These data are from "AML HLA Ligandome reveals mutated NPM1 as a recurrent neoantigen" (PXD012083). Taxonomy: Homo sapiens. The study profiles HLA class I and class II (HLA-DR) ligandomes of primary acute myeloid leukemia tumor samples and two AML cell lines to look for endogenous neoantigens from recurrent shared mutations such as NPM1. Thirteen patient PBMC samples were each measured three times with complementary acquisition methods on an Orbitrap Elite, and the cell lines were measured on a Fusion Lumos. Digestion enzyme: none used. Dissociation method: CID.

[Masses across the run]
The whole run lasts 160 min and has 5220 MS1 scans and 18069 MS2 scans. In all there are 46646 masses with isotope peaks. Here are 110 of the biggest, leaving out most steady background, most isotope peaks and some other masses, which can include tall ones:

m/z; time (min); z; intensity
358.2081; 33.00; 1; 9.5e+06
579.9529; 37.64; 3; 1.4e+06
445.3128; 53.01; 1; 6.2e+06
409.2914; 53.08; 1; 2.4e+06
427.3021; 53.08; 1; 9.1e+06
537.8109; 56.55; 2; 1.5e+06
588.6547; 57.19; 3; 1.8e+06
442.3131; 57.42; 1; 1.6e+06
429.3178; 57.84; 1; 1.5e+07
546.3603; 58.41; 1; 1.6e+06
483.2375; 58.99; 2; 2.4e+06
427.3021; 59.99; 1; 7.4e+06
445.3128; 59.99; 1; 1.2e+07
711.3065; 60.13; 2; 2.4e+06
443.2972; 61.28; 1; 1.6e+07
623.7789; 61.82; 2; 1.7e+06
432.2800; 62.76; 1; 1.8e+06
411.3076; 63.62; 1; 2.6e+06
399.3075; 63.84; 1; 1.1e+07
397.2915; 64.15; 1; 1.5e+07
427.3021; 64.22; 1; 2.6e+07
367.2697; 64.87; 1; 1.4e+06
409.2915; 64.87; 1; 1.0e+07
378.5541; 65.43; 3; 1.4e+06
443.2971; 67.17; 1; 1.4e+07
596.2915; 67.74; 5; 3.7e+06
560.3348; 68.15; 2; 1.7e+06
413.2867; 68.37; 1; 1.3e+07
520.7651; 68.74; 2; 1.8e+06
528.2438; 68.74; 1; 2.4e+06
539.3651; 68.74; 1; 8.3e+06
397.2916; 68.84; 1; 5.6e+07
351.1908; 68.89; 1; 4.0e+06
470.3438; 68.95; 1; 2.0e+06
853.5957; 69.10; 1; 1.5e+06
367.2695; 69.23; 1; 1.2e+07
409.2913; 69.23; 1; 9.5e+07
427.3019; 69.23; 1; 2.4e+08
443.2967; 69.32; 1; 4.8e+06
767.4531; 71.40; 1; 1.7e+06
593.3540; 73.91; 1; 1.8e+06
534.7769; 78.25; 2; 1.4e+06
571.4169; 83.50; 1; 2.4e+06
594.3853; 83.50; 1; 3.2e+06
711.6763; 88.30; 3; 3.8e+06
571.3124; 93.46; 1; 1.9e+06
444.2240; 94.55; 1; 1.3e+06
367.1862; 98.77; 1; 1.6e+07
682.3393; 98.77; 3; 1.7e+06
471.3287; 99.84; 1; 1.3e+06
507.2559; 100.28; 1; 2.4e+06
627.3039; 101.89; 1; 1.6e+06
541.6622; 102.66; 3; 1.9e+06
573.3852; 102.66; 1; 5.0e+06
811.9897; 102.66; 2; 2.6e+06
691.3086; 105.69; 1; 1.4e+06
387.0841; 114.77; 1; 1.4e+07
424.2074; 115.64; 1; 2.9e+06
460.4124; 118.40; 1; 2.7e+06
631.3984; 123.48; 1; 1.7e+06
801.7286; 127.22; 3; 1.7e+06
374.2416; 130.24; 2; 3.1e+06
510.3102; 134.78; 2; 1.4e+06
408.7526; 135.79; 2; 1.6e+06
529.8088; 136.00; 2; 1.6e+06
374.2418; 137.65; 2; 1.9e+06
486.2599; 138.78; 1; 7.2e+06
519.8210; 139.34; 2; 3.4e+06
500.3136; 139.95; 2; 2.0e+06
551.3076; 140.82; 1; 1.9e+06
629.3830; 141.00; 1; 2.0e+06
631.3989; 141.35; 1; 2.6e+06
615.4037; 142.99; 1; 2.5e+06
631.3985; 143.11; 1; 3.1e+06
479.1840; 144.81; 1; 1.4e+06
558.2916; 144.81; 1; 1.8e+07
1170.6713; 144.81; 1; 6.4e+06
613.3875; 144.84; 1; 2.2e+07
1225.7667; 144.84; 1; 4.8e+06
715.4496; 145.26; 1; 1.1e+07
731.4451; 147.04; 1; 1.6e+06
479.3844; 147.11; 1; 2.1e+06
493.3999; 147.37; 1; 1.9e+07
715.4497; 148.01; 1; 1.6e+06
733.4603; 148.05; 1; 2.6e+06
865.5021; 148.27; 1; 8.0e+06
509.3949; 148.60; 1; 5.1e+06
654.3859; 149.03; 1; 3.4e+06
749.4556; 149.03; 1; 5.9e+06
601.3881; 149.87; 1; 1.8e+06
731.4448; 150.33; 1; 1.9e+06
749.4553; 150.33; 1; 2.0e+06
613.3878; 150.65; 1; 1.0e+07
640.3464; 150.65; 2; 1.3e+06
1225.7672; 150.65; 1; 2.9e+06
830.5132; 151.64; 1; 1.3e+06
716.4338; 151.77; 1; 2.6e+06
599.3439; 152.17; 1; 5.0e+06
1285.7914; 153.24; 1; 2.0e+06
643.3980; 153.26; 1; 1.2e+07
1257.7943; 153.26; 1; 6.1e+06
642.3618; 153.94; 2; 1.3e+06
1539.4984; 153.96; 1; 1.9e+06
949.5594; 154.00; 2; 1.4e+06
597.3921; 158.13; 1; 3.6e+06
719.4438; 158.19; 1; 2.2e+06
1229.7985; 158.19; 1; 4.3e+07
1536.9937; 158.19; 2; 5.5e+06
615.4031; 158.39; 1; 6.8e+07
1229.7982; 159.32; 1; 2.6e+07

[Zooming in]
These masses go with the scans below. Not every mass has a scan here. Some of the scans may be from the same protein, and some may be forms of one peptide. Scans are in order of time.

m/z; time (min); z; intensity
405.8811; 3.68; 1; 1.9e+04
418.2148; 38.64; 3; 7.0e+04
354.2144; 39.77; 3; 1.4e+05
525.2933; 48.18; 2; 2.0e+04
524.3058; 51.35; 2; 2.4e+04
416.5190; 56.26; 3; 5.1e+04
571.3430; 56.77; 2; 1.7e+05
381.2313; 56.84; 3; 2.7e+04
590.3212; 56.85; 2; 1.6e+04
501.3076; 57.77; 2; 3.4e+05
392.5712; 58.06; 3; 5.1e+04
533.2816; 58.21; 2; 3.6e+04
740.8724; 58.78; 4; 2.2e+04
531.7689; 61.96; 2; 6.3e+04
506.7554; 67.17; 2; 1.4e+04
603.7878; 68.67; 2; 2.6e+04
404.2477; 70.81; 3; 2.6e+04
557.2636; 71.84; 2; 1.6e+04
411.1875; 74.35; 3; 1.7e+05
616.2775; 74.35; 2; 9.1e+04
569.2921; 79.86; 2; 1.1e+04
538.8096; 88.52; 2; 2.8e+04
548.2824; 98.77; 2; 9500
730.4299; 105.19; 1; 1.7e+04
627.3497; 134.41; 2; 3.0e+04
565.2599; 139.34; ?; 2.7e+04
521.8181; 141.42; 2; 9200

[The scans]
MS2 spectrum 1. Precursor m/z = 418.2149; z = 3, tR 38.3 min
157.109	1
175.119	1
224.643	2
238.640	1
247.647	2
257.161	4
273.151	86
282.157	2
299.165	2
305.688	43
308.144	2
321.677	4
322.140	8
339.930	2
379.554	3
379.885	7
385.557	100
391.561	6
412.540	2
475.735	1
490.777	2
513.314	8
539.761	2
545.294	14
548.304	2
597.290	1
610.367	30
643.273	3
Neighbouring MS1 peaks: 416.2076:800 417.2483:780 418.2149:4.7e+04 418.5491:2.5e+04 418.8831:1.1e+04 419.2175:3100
Call: PGEGGTGSPGPALR [0.60]; else another sequence or form [0.40]
Annotated peaks: y(1)-H2O = 157.109 | y(1) = 175.119 | y(5)²⁺ = 257.161 | y(6)²⁺ = 305.688 | precursor-NH3³⁺ = 412.540 | y(5) = 513.314 | y(6) = 610.367 | b(8) = 643.273

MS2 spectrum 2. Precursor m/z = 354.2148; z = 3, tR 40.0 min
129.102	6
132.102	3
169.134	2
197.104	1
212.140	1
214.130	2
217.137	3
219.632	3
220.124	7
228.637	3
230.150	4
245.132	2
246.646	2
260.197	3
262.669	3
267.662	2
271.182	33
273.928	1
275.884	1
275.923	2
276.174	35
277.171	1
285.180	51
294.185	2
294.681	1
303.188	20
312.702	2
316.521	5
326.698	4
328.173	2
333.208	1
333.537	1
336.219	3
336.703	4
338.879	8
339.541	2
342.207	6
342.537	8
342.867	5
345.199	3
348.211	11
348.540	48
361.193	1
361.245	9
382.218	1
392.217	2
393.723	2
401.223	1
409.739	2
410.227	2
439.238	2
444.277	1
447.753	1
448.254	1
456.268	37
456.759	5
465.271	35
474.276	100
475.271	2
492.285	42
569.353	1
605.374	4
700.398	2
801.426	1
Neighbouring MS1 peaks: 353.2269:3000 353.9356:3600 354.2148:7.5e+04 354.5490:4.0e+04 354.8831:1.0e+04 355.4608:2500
Call: GRNKIMTKL [0.99]
Annotated peaks: y(1) = 132.102 | b(2)-NH3 = 197.104 | int(TK-H2O) = 212.140 | b(2) = 214.130 | int(IM-CO) = 217.137 | b(4)-H2O²⁺ = 219.632 | b(4)-NH3²⁺ = 220.124 | b(4)²⁺ = 228.637 | int(TK) = 230.150 | int(IM) = 245.132 | y(4)²⁺ = 246.646 | y(2) = 260.197 | b(5)-H2O²⁺ = 276.174 | b(5)²⁺ = 285.180 | y(5)-H2O²⁺ = 294.185 | y(5)²⁺ = 303.188 | b(3) = 328.173 | precursor-H2O³⁺ = 348.211 | precursor-NH3³⁺ = 348.540 | int(MTK) = 361.193 | y(3) = 361.245 | b(7)-H2O²⁺ = 392.217 | b(7)²⁺ = 401.223 | b(4)-NH3 = 439.238 | b(4) = 456.268 | b(8)-NH3²⁺ = 456.759 | b(8)²⁺ = 465.271 | y(4)-H2O = 474.276 | y(4) = 492.285 | b(5) = 569.353 | y(5) = 605.374 | b(6) = 700.398

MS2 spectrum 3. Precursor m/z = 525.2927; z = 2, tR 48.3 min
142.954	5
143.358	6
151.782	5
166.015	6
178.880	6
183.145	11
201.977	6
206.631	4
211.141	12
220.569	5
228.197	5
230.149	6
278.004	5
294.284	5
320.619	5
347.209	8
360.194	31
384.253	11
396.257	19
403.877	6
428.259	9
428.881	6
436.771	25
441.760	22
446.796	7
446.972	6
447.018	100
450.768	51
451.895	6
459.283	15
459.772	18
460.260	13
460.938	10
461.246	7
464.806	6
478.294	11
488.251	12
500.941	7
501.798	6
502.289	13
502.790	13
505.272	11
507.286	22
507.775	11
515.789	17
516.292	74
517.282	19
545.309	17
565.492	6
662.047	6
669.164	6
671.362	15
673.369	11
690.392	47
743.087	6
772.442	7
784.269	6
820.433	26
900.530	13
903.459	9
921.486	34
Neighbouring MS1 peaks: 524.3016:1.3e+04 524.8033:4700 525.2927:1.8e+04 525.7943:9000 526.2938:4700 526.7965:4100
Call: KTFQGKPIM [0.99]
Annotated peaks: b(2) = 230.149 | y(3) = 360.194 | int(GKPI) = 396.257 | b(8)-H2O²⁺ = 441.760 | b(8)²⁺ = 450.768 | y(8)²⁺ = 461.246 | b(4)-NH3 = 488.251 | b(4) = 505.272 | precursor-H2O²⁺ = 516.292 | y(5) = 545.309 | y(6) = 673.369 | b(6) = 690.392 | y(7) = 820.433 | b(8) = 900.530 | y(8) = 921.486

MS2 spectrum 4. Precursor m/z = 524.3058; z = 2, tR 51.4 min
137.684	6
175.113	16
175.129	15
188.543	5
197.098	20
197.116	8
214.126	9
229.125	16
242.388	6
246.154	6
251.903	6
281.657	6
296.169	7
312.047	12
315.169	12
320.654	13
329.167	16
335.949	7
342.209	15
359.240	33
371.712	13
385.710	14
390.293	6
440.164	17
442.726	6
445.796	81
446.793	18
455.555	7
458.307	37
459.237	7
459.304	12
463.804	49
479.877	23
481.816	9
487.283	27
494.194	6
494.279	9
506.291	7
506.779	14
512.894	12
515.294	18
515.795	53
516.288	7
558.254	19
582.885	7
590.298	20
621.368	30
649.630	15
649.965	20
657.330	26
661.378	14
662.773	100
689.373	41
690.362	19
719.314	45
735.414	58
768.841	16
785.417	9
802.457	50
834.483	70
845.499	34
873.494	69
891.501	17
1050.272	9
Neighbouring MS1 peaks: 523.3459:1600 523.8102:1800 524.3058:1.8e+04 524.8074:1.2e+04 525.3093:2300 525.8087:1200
Call: GRVNYVLAR [0.99]
Annotated peaks: y(2) = 246.154 | b(3)-NH3 = 296.169 | y(3)-NH3 = 342.209 | y(3) = 359.240 | y(4) = 458.307 | y(8)-NH3²⁺ = 487.283 | precursor-NH3²⁺ = 515.795 | b(5) = 590.298 | y(5) = 621.368 | a(6) = 661.378 | b(6) = 689.373 | y(6) = 735.414 | b(7) = 802.457 | y(7) = 834.483 | a(8) = 845.499 | b(8) = 873.494

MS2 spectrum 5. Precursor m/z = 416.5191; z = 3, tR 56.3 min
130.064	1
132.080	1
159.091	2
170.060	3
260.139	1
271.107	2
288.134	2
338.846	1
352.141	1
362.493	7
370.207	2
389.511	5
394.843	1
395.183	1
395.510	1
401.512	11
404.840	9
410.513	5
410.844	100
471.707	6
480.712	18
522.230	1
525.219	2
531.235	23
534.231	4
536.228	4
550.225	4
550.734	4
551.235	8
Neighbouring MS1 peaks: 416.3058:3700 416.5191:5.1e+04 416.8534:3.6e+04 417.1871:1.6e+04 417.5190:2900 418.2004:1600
Call: WTEKMM(ox)DKY [0.50]; else WTEKM(ox)MDKY [0.35]
The fragments leave the site open.
Annotated peaks (first sequence): imm. W = 159.091 | a(2) = 260.139 | b(2) = 288.134 | y(5)²⁺ = 352.141 | precursor-H2O³⁺ = 410.513 | precursor-NH3³⁺ = 410.844 | y(7)-H2O²⁺ = 471.707 | y(7)²⁺ = 480.712 | y(8)-H2O²⁺ = 522.230 | b(8)-NH3²⁺ = 525.219 | y(8)²⁺ = 531.235

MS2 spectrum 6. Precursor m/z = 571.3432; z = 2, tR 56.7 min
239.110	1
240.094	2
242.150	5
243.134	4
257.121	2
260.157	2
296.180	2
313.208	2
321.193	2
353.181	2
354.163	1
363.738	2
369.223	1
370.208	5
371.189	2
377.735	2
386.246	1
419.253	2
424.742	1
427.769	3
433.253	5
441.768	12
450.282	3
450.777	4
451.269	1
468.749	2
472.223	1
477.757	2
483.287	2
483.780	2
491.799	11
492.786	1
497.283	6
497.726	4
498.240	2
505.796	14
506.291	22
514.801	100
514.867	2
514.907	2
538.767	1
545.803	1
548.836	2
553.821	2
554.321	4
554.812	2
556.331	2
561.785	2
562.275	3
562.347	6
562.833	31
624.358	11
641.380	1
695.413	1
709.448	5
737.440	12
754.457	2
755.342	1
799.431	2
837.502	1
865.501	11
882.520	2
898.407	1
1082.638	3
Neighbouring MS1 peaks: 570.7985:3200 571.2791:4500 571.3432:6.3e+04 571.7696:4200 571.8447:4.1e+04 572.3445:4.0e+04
Call: RRISQIQQL [0.99]
Annotated peaks: y(2)-H2O = 242.150 | y(2)-NH3 = 243.134 | y(2) = 260.157 | b(2)-NH3 = 296.180 | b(2) = 313.208 | b(5)²⁺ = 321.193 | b(6)-NH3²⁺ = 369.223 | y(3)-H2O = 370.208 | y(3)-NH3 = 371.189 | b(6)²⁺ = 377.735 | b(7)-NH3²⁺ = 433.253 | b(7)²⁺ = 441.768 | y(4)-H2O = 483.287 | b(8)-NH3²⁺ = 497.283 | b(8)²⁺ = 505.796 | precursor-NH3²⁺ = 562.833 | b(5)-NH3 = 624.358 | b(5) = 641.380 | b(6)-NH3 = 737.440 | b(6) = 754.457 | b(7)-NH3 = 865.501 | b(7) = 882.520

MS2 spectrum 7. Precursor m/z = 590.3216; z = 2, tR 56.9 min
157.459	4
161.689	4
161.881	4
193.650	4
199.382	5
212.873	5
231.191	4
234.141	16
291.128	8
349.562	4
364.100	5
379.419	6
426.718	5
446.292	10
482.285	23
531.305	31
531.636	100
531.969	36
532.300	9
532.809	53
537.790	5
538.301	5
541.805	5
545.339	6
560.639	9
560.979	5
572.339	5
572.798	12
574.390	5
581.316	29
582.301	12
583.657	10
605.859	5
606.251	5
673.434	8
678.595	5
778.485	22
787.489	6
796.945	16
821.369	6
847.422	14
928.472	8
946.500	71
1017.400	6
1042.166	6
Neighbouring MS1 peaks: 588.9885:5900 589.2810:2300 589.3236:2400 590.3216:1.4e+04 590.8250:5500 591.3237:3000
Call: DTGQGFKLVKS [0.99]
Annotated peaks: y(2) = 234.141 | y(4) = 446.292 | y(9)²⁺ = 482.285 | y(10)²⁺ = 532.809 | b(10)²⁺ = 537.790 | y(5) = 574.390 | precursor-H2O²⁺ = 581.316 | b(6) = 606.251 | y(7) = 778.485 | b(8) = 847.422 | b(9)-H2O = 928.472 | b(9) = 946.500

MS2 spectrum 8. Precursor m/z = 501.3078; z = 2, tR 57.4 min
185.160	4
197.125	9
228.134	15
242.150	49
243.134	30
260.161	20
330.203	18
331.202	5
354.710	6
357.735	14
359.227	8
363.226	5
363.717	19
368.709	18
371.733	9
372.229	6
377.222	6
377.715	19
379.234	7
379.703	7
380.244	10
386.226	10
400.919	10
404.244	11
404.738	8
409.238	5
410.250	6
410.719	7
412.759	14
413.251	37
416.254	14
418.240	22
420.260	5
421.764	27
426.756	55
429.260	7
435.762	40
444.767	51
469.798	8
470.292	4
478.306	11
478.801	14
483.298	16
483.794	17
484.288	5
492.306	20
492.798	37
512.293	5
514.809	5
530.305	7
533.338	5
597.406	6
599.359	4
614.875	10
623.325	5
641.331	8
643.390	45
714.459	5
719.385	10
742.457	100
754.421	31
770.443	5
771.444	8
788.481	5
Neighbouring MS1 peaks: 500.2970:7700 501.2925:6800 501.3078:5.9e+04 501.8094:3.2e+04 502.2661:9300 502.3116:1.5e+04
Call: GRSKTIVQL [0.99]
Annotated peaks: y(2)-H2O = 242.150 | y(2)-NH3 = 243.134 | y(2) = 260.161 | y(3) = 359.227 | b(7)²⁺ = 371.733 | b(8)-H2O²⁺ = 426.756 | b(4) = 429.260 | b(8)²⁺ = 435.762 | precursor-H2O²⁺ = 492.306 | precursor-NH3²⁺ = 492.798 | b(5)-H2O = 512.293 | b(5) = 530.305 | b(6) = 643.390 | a(7) = 714.459 | b(7) = 742.457 | y(7) = 788.481

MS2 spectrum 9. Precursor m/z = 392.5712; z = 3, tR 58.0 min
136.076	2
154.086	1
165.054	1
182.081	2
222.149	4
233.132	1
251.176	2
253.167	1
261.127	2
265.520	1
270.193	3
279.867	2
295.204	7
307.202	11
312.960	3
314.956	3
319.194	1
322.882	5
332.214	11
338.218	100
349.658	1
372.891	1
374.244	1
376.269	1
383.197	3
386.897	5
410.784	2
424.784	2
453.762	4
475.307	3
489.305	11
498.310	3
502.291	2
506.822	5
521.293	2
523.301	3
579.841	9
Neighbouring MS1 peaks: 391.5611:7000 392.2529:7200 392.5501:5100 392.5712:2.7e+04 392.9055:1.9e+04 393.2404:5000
Call: IRLRVRAEY [0.90]
Annotated peaks: imm. Y = 136.076 | y(1) = 182.081 | b(2)-NH3 = 253.167 | b(2) = 270.193 | precursor-NH3³⁺ = 386.897 | b(7)-NH3²⁺ = 424.784 | y(7)²⁺ = 453.762 | b(8)-NH3²⁺ = 489.305 | y(8)-NH3²⁺ = 523.301

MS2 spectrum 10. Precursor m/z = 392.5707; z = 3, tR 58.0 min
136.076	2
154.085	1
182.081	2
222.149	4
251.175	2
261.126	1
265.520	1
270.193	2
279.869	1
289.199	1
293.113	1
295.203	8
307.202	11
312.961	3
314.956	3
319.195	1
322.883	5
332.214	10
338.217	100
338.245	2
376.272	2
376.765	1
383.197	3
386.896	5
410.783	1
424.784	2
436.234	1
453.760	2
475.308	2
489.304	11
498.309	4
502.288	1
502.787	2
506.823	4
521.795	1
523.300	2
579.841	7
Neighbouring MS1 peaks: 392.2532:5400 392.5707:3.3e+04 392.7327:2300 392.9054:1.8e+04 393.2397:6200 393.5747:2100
The same precursor as scan 9 and at about the same time. Shared peaks include that scan's b(2), y(1) and y(7)²⁺.
Call: IRLRVRAEY [0.85]; else another sequence or form [0.15]
Annotated peaks: imm. Y = 136.076 | y(1) = 182.081 | y(4)-NH3²⁺ = 261.126 | b(2) = 270.193 | y(2)-H2O = 293.113 | precursor-NH3³⁺ = 386.896 | b(7)-NH3²⁺ = 424.784 | y(7)²⁺ = 453.760 | b(8)-NH3²⁺ = 489.304 | y(8)-NH3²⁺ = 523.300

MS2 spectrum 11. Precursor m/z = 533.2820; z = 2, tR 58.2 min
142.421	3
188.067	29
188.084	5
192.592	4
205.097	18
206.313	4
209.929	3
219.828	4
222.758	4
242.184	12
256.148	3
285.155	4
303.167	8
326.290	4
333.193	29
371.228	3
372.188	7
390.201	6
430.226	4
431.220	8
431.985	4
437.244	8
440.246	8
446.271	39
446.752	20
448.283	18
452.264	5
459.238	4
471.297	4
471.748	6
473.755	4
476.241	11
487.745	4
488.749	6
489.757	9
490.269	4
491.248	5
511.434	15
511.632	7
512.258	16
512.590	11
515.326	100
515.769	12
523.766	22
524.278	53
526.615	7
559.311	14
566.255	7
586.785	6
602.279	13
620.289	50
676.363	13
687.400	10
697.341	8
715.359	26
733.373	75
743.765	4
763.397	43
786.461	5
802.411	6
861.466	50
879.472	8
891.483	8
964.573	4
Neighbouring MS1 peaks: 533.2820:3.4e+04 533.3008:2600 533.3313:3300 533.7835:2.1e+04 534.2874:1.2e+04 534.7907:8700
Call: SSKSTEIKW [0.99]
Annotated peaks: y(1) = 205.097 | int(IK) = 242.184 | b(3)-H2O = 285.155 | b(3) = 303.167 | y(2) = 333.193 | int(EIK) = 371.228 | b(4)-H2O = 372.188 | b(4) = 390.201 | y(7)-H2O²⁺ = 437.244 | y(3) = 446.271 | y(8)²⁺ = 489.757 | b(5) = 491.248 | precursor-H2O²⁺ = 524.278 | b(6)-H2O = 602.279 | b(6) = 620.289 | y(5) = 676.363 | b(7)-H2O = 715.359 | b(7) = 733.373 | y(6) = 763.397 | b(8) = 861.466 | y(7) = 891.483

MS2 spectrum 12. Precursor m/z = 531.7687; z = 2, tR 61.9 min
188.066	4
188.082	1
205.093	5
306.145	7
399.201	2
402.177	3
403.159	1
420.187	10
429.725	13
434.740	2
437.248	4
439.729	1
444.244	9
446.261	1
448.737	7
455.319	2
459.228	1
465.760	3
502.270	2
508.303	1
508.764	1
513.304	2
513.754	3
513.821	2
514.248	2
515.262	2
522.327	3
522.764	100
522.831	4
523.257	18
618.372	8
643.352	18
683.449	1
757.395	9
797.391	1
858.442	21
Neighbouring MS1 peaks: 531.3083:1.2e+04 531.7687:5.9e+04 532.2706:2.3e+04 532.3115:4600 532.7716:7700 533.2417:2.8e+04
Call: RSQSAINTW [0.98]
Annotated peaks: y(2) = 306.145 | y(3)-H2O = 402.177 | y(3)-NH3 = 403.159 | y(3) = 420.187 | b(8)²⁺ = 429.725 | b(4) = 459.228 | y(4)-H2O = 515.262 | precursor-H2O²⁺ = 522.764 | precursor-NH3²⁺ = 523.257 | b(6) = 643.352 | b(7) = 757.395 | b(8) = 858.442

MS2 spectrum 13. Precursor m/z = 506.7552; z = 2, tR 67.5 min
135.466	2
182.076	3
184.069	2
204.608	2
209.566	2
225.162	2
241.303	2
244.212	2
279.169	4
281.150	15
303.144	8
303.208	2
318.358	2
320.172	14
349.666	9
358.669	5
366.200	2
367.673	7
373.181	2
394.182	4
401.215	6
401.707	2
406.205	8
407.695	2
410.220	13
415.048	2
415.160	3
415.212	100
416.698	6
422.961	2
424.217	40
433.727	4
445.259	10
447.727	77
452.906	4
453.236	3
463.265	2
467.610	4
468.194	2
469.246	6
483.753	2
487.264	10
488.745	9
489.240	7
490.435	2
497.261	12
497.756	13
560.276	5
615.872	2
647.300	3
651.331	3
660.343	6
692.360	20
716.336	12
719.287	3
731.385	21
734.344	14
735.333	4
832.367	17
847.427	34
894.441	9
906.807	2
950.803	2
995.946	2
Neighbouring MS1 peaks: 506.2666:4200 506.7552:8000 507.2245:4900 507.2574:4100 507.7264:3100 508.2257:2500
Call: RSASSASSLF [0.99]
Annotated peaks: y(2) = 279.169 | b(8)-H2O²⁺ = 358.669 | y(3) = 366.200 | b(8)²⁺ = 367.673 | b(9)-H2O²⁺ = 415.212 | b(9)²⁺ = 424.217 | y(4) = 453.236 | b(5) = 489.240 | precursor-H2O²⁺ = 497.756 | b(6) = 560.276 | b(7) = 647.300 | b(8)-H2O = 716.336 | b(8) = 734.344 | b(9) = 847.427

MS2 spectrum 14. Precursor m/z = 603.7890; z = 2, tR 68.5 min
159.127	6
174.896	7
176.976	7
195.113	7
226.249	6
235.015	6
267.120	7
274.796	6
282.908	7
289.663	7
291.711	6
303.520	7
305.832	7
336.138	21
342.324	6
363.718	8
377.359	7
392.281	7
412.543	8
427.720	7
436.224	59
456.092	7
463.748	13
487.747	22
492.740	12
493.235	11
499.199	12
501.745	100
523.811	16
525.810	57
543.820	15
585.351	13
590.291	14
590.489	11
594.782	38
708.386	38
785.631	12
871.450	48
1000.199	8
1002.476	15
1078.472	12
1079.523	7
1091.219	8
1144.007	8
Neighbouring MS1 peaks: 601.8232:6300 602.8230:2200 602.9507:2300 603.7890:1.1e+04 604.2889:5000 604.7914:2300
Call: KTQGGHVYMW [0.90]
Annotated peaks: y(2) = 336.138 | b(8)²⁺ = 436.224 | b(9)-H2O²⁺ = 492.740 | b(9)-NH3²⁺ = 493.235 | y(3) = 499.199 | b(9)²⁺ = 501.745 | precursor-H2O²⁺ = 594.782 | b(7) = 708.386 | b(8) = 871.450 | b(9) = 1002.476 | y(9) = 1078.472

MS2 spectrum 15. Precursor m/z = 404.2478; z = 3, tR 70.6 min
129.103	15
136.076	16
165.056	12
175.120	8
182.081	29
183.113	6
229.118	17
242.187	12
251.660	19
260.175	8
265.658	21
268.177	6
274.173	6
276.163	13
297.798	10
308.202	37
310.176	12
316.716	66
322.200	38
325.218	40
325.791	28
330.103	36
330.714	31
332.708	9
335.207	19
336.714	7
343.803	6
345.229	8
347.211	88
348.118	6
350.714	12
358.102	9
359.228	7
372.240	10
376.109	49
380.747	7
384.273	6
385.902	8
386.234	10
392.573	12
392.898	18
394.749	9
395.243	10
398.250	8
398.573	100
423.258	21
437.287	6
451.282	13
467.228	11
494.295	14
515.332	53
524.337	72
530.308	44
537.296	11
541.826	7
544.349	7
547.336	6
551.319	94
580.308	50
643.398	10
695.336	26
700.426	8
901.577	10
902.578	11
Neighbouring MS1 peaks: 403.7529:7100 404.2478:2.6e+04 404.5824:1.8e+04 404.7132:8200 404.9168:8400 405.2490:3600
Call: KRVYLGALKY [0.99]
Annotated peaks: imm. Y = 136.076 | y(1) = 182.081 | int(LK) = 242.187 | b(4)-NH3²⁺ = 265.658 | b(2)-NH3 = 268.177 | b(4)²⁺ = 274.173 | y(5)²⁺ = 276.163 | y(2) = 310.176 | b(5)-NH3²⁺ = 322.200 | b(5)²⁺ = 330.714 | y(6)²⁺ = 332.708 | b(6)-NH3²⁺ = 350.714 | b(6)²⁺ = 359.228 | b(3) = 384.273 | b(7)-NH3²⁺ = 386.234 | b(7)²⁺ = 394.749 | precursor-H2O³⁺ = 398.250 | precursor-NH3³⁺ = 398.573 | y(3) = 423.258 | b(8)²⁺ = 451.282 | y(4) = 494.295 | b(9)²⁺ = 515.332 | b(4)-NH3 = 530.308 | y(9)²⁺ = 541.826 | b(4) = 547.336 | y(5) = 551.319 | b(5)-NH3 = 643.398 | b(6)-NH3 = 700.426 | b(8) = 901.577 | b(8) isotope = 902.578

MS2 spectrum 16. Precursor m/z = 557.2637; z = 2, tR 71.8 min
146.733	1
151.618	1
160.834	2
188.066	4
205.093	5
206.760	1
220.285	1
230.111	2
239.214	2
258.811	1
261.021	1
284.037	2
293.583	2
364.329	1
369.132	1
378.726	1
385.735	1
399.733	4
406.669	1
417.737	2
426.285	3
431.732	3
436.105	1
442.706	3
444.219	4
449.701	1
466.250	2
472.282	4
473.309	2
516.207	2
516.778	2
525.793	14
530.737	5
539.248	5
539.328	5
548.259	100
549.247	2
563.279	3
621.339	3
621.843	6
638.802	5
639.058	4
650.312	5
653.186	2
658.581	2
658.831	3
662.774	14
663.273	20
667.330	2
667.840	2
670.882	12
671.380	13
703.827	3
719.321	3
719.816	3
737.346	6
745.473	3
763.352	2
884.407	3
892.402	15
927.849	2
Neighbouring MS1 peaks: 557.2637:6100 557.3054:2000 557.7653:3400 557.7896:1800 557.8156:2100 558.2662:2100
Call: QTFSSKTEW [0.99]
Annotated peaks: y(1) = 205.093 | b(2) = 230.111 | y(7)²⁺ = 442.706 | precursor-H2O²⁺ = 548.259 | y(4) = 563.279 | y(5) = 650.312 | y(6)-H2O = 719.321 | y(6) = 737.346 | b(7)-NH3 = 763.352 | y(7) = 884.407 | b(8)-NH3 = 892.402

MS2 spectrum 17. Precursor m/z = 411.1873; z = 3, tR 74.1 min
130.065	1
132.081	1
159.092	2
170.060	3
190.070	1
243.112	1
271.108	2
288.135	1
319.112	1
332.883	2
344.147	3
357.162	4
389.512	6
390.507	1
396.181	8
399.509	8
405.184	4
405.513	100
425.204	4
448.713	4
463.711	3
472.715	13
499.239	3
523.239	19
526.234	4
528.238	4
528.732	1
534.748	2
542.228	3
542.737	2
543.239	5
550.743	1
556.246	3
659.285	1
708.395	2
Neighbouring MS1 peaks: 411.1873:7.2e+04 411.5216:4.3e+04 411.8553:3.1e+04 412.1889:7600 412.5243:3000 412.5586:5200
Call: WTEKMMDKY [0.99]
Annotated peaks: imm. W = 159.092 | b(2) = 288.135 | y(5)²⁺ = 344.147 | precursor-H2O³⁺ = 405.184 | precursor-NH3³⁺ = 405.513 | y(3) = 425.204 | y(7)-H2O²⁺ = 463.711 | y(7)²⁺ = 472.715 | y(8)²⁺ = 523.239 | y(4) = 556.246 | b(5)-NH3 = 659.285

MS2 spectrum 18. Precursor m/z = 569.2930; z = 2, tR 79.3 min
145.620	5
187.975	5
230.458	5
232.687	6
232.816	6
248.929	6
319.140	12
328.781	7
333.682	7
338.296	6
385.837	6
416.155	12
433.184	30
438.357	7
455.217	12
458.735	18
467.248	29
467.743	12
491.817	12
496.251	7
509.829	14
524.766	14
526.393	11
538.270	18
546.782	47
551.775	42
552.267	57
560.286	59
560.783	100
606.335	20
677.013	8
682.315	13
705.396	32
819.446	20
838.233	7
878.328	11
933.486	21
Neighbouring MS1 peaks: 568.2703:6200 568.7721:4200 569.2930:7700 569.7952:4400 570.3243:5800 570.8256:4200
Call: QVHQIVNNW [0.99]
Annotated peaks: y(2) = 319.140 | y(3)-NH3 = 416.155 | y(3) = 433.184 | b(8)-NH3²⁺ = 458.735 | b(8)²⁺ = 467.248 | precursor-H2O²⁺ = 560.286 | precursor-NH3²⁺ = 560.783 | b(5) = 606.335 | b(6) = 705.396 | b(7) = 819.446 | b(8) = 933.486

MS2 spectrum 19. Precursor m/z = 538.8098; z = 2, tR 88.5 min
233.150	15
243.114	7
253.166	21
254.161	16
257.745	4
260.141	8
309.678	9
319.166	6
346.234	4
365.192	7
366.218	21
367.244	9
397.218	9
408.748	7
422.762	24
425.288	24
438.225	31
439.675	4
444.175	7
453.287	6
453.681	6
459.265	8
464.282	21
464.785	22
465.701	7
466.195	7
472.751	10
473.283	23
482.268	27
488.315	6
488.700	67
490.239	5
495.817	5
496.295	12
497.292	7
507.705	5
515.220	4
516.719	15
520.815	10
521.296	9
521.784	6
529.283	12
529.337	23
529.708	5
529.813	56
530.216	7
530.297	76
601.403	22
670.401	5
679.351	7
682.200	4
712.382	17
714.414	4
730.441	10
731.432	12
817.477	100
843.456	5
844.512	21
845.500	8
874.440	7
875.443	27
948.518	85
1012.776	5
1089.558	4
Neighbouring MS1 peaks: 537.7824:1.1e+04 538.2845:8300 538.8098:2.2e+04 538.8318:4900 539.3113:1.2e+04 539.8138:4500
Call: KMSELRVTL [0.99]
Annotated peaks: y(2) = 233.150 | b(2)-NH3 = 243.114 | b(2) = 260.141 | y(4) = 488.315 | precursor-NH3²⁺ = 530.297 | y(5) = 601.403 | y(6) = 730.441 | y(7) = 817.477 | y(8) = 948.518

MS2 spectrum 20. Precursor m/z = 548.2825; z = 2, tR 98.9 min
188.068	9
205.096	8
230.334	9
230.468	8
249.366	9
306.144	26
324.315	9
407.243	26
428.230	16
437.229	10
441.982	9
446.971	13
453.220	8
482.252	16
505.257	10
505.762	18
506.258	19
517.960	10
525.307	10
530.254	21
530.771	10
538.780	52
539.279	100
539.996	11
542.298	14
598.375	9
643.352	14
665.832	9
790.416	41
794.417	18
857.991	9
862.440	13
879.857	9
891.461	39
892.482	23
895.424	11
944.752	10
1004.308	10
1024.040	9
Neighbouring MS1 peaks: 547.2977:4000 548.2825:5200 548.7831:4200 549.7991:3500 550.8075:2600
Call: TVRNATFTW [0.99]
Annotated peaks: y(1) = 205.096 | y(2) = 306.144 | b(8)-H2O²⁺ = 437.229 | y(3) = 453.220 | precursor-H2O²⁺ = 539.279 | b(5) = 542.298 | b(6) = 643.352 | b(7) = 790.416 | b(8) = 891.461 | y(7) = 895.424

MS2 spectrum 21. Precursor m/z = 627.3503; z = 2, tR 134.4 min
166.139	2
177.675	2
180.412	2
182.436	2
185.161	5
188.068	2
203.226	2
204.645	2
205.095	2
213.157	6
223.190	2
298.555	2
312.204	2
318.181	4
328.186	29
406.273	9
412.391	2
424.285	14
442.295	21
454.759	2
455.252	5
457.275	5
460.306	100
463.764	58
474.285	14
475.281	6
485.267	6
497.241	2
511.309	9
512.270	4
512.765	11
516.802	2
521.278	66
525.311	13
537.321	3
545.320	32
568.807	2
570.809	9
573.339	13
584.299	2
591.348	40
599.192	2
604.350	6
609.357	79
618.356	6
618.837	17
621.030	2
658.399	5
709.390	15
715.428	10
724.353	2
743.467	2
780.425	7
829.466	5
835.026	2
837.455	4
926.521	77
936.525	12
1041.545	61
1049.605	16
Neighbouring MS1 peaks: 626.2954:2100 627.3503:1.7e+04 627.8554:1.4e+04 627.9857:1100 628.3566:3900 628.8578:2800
Call: IVDPNGLARLW [0.99]
Annotated peaks: y(1) = 205.095 | b(2) = 213.157 | y(2) = 318.181 | b(3) = 328.186 | y(8)-NH3²⁺ = 455.252 | y(8)²⁺ = 463.764 | y(3) = 474.285 | y(9)-H2O²⁺ = 512.270 | y(9)-NH3²⁺ = 512.765 | b(10)-NH3²⁺ = 516.802 | y(9)²⁺ = 521.278 | b(10)²⁺ = 525.311 | y(4) = 545.320 | y(10)²⁺ = 570.809 | precursor-H2O²⁺ = 618.356 | precursor-NH3²⁺ = 618.837 | y(5) = 658.399 | b(7) = 709.390 | y(6) = 715.428 | b(8) = 780.425 | y(7) = 829.466 | y(8) = 926.521 | b(9) = 936.525 | y(9) = 1041.545 | b(10) = 1049.605

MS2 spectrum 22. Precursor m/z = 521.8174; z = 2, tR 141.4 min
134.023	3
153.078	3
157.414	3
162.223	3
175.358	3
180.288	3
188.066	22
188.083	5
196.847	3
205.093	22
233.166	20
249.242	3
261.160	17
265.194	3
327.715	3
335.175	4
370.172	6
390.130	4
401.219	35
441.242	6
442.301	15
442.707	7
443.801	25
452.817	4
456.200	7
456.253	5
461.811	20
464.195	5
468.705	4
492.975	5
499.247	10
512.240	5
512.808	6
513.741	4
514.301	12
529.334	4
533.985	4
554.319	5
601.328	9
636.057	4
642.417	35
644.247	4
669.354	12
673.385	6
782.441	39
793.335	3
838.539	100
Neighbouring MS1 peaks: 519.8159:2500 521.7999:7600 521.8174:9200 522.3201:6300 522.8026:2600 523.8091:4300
Call: KSLLSLPVW [0.99]
Annotated peaks: y(1) = 205.093 | y(3) = 401.219 | b(4) = 442.301 | precursor-H2O²⁺ = 512.808 | y(4) = 514.301 | b(5) = 529.334 | y(5) = 601.328 | b(6) = 642.417 | b(8) = 838.539

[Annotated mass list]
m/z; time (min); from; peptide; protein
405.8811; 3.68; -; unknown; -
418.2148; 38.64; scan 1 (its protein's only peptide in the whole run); PGEGGTGSPGPALR (uncertain); PTPRM, if the peptide is right (rests on one peptide)
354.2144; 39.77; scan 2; GRNKIMTKL; CPA3
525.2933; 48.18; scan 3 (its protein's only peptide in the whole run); KTFQGKPIM; LARP4 (rests on one peptide)
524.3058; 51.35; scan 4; GRVNYVLAR; AQR
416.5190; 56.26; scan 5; WTEKMM(ox)DKY (site uncertain); CPA3
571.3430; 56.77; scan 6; RRISQIQQL; AQR
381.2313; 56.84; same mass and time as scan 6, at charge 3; RRISQIQQL; AQR
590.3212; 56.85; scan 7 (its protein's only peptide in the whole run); DTGQGFKLVKS; TMEM168 (rests on one peptide)
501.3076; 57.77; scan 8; GRSKTIVQL; MACF1
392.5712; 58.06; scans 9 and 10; IRLRVRAEY; DEDD (or a close relative)
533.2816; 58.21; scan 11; SSKSTEIKW; SET
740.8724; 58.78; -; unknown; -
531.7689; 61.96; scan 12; RSQSAINTW; MED12
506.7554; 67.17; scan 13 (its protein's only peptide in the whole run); RSASSASSLF; PUM1 (rests on one peptide)
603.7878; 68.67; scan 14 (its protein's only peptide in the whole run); KTQGGHVYMW; RCBTB1 (or a close relative) (rests on one peptide)
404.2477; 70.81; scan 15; KRVYLGALKY; PRPF8
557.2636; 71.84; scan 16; QTFSSKTEW; PRPF8
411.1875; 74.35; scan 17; WTEKMMDKY; CPA3
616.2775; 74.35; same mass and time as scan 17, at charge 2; WTEKMMDKY; CPA3
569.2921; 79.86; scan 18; QVHQIVNNW; MED12
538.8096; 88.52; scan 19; KMSELRVTL; MACF1
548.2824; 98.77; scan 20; TVRNATFTW; ABCC1
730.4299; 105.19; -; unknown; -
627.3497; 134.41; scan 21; IVDPNGLARLW; ETV6
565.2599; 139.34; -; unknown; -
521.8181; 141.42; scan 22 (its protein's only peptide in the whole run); KSLLSLPVW; NCF4 (rests on one peptide)

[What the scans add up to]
- Scans 2, 5 and 17: 2 peptides of Mast cell carboxypeptidase A (CPA3, P15088). These scans cover residues 128-136 and 198-206 of its 417 residues.
- Scans 4 and 6: 2 peptides of RNA helicase aquarius (AQR, O60306). These scans cover residues 413-421 and 896-904 of its 1485 residues.
- Scans 8 and 19: 2 peptides of Microtubule-actin cross-linking factor 1, isoforms 1/2/3/4/5 (MACF1, Q9UPN3). These scans cover residues 850-858 and 4930-4938 of its 7388 residues.
- Scans 12 and 18: 2 peptides of Mediator of RNA polymerase II transcription subunit 12 (MED12, Q93074). These scans cover residues 108-116 and 1506-1514 of its 2177 residues.
- Scans 15 and 16: 2 peptides of Pre-mRNA-processing-splicing factor 8 (PRPF8, Q6P2Q9). These scans cover residues 85-94 and 2065-2073 of its 2335 residues.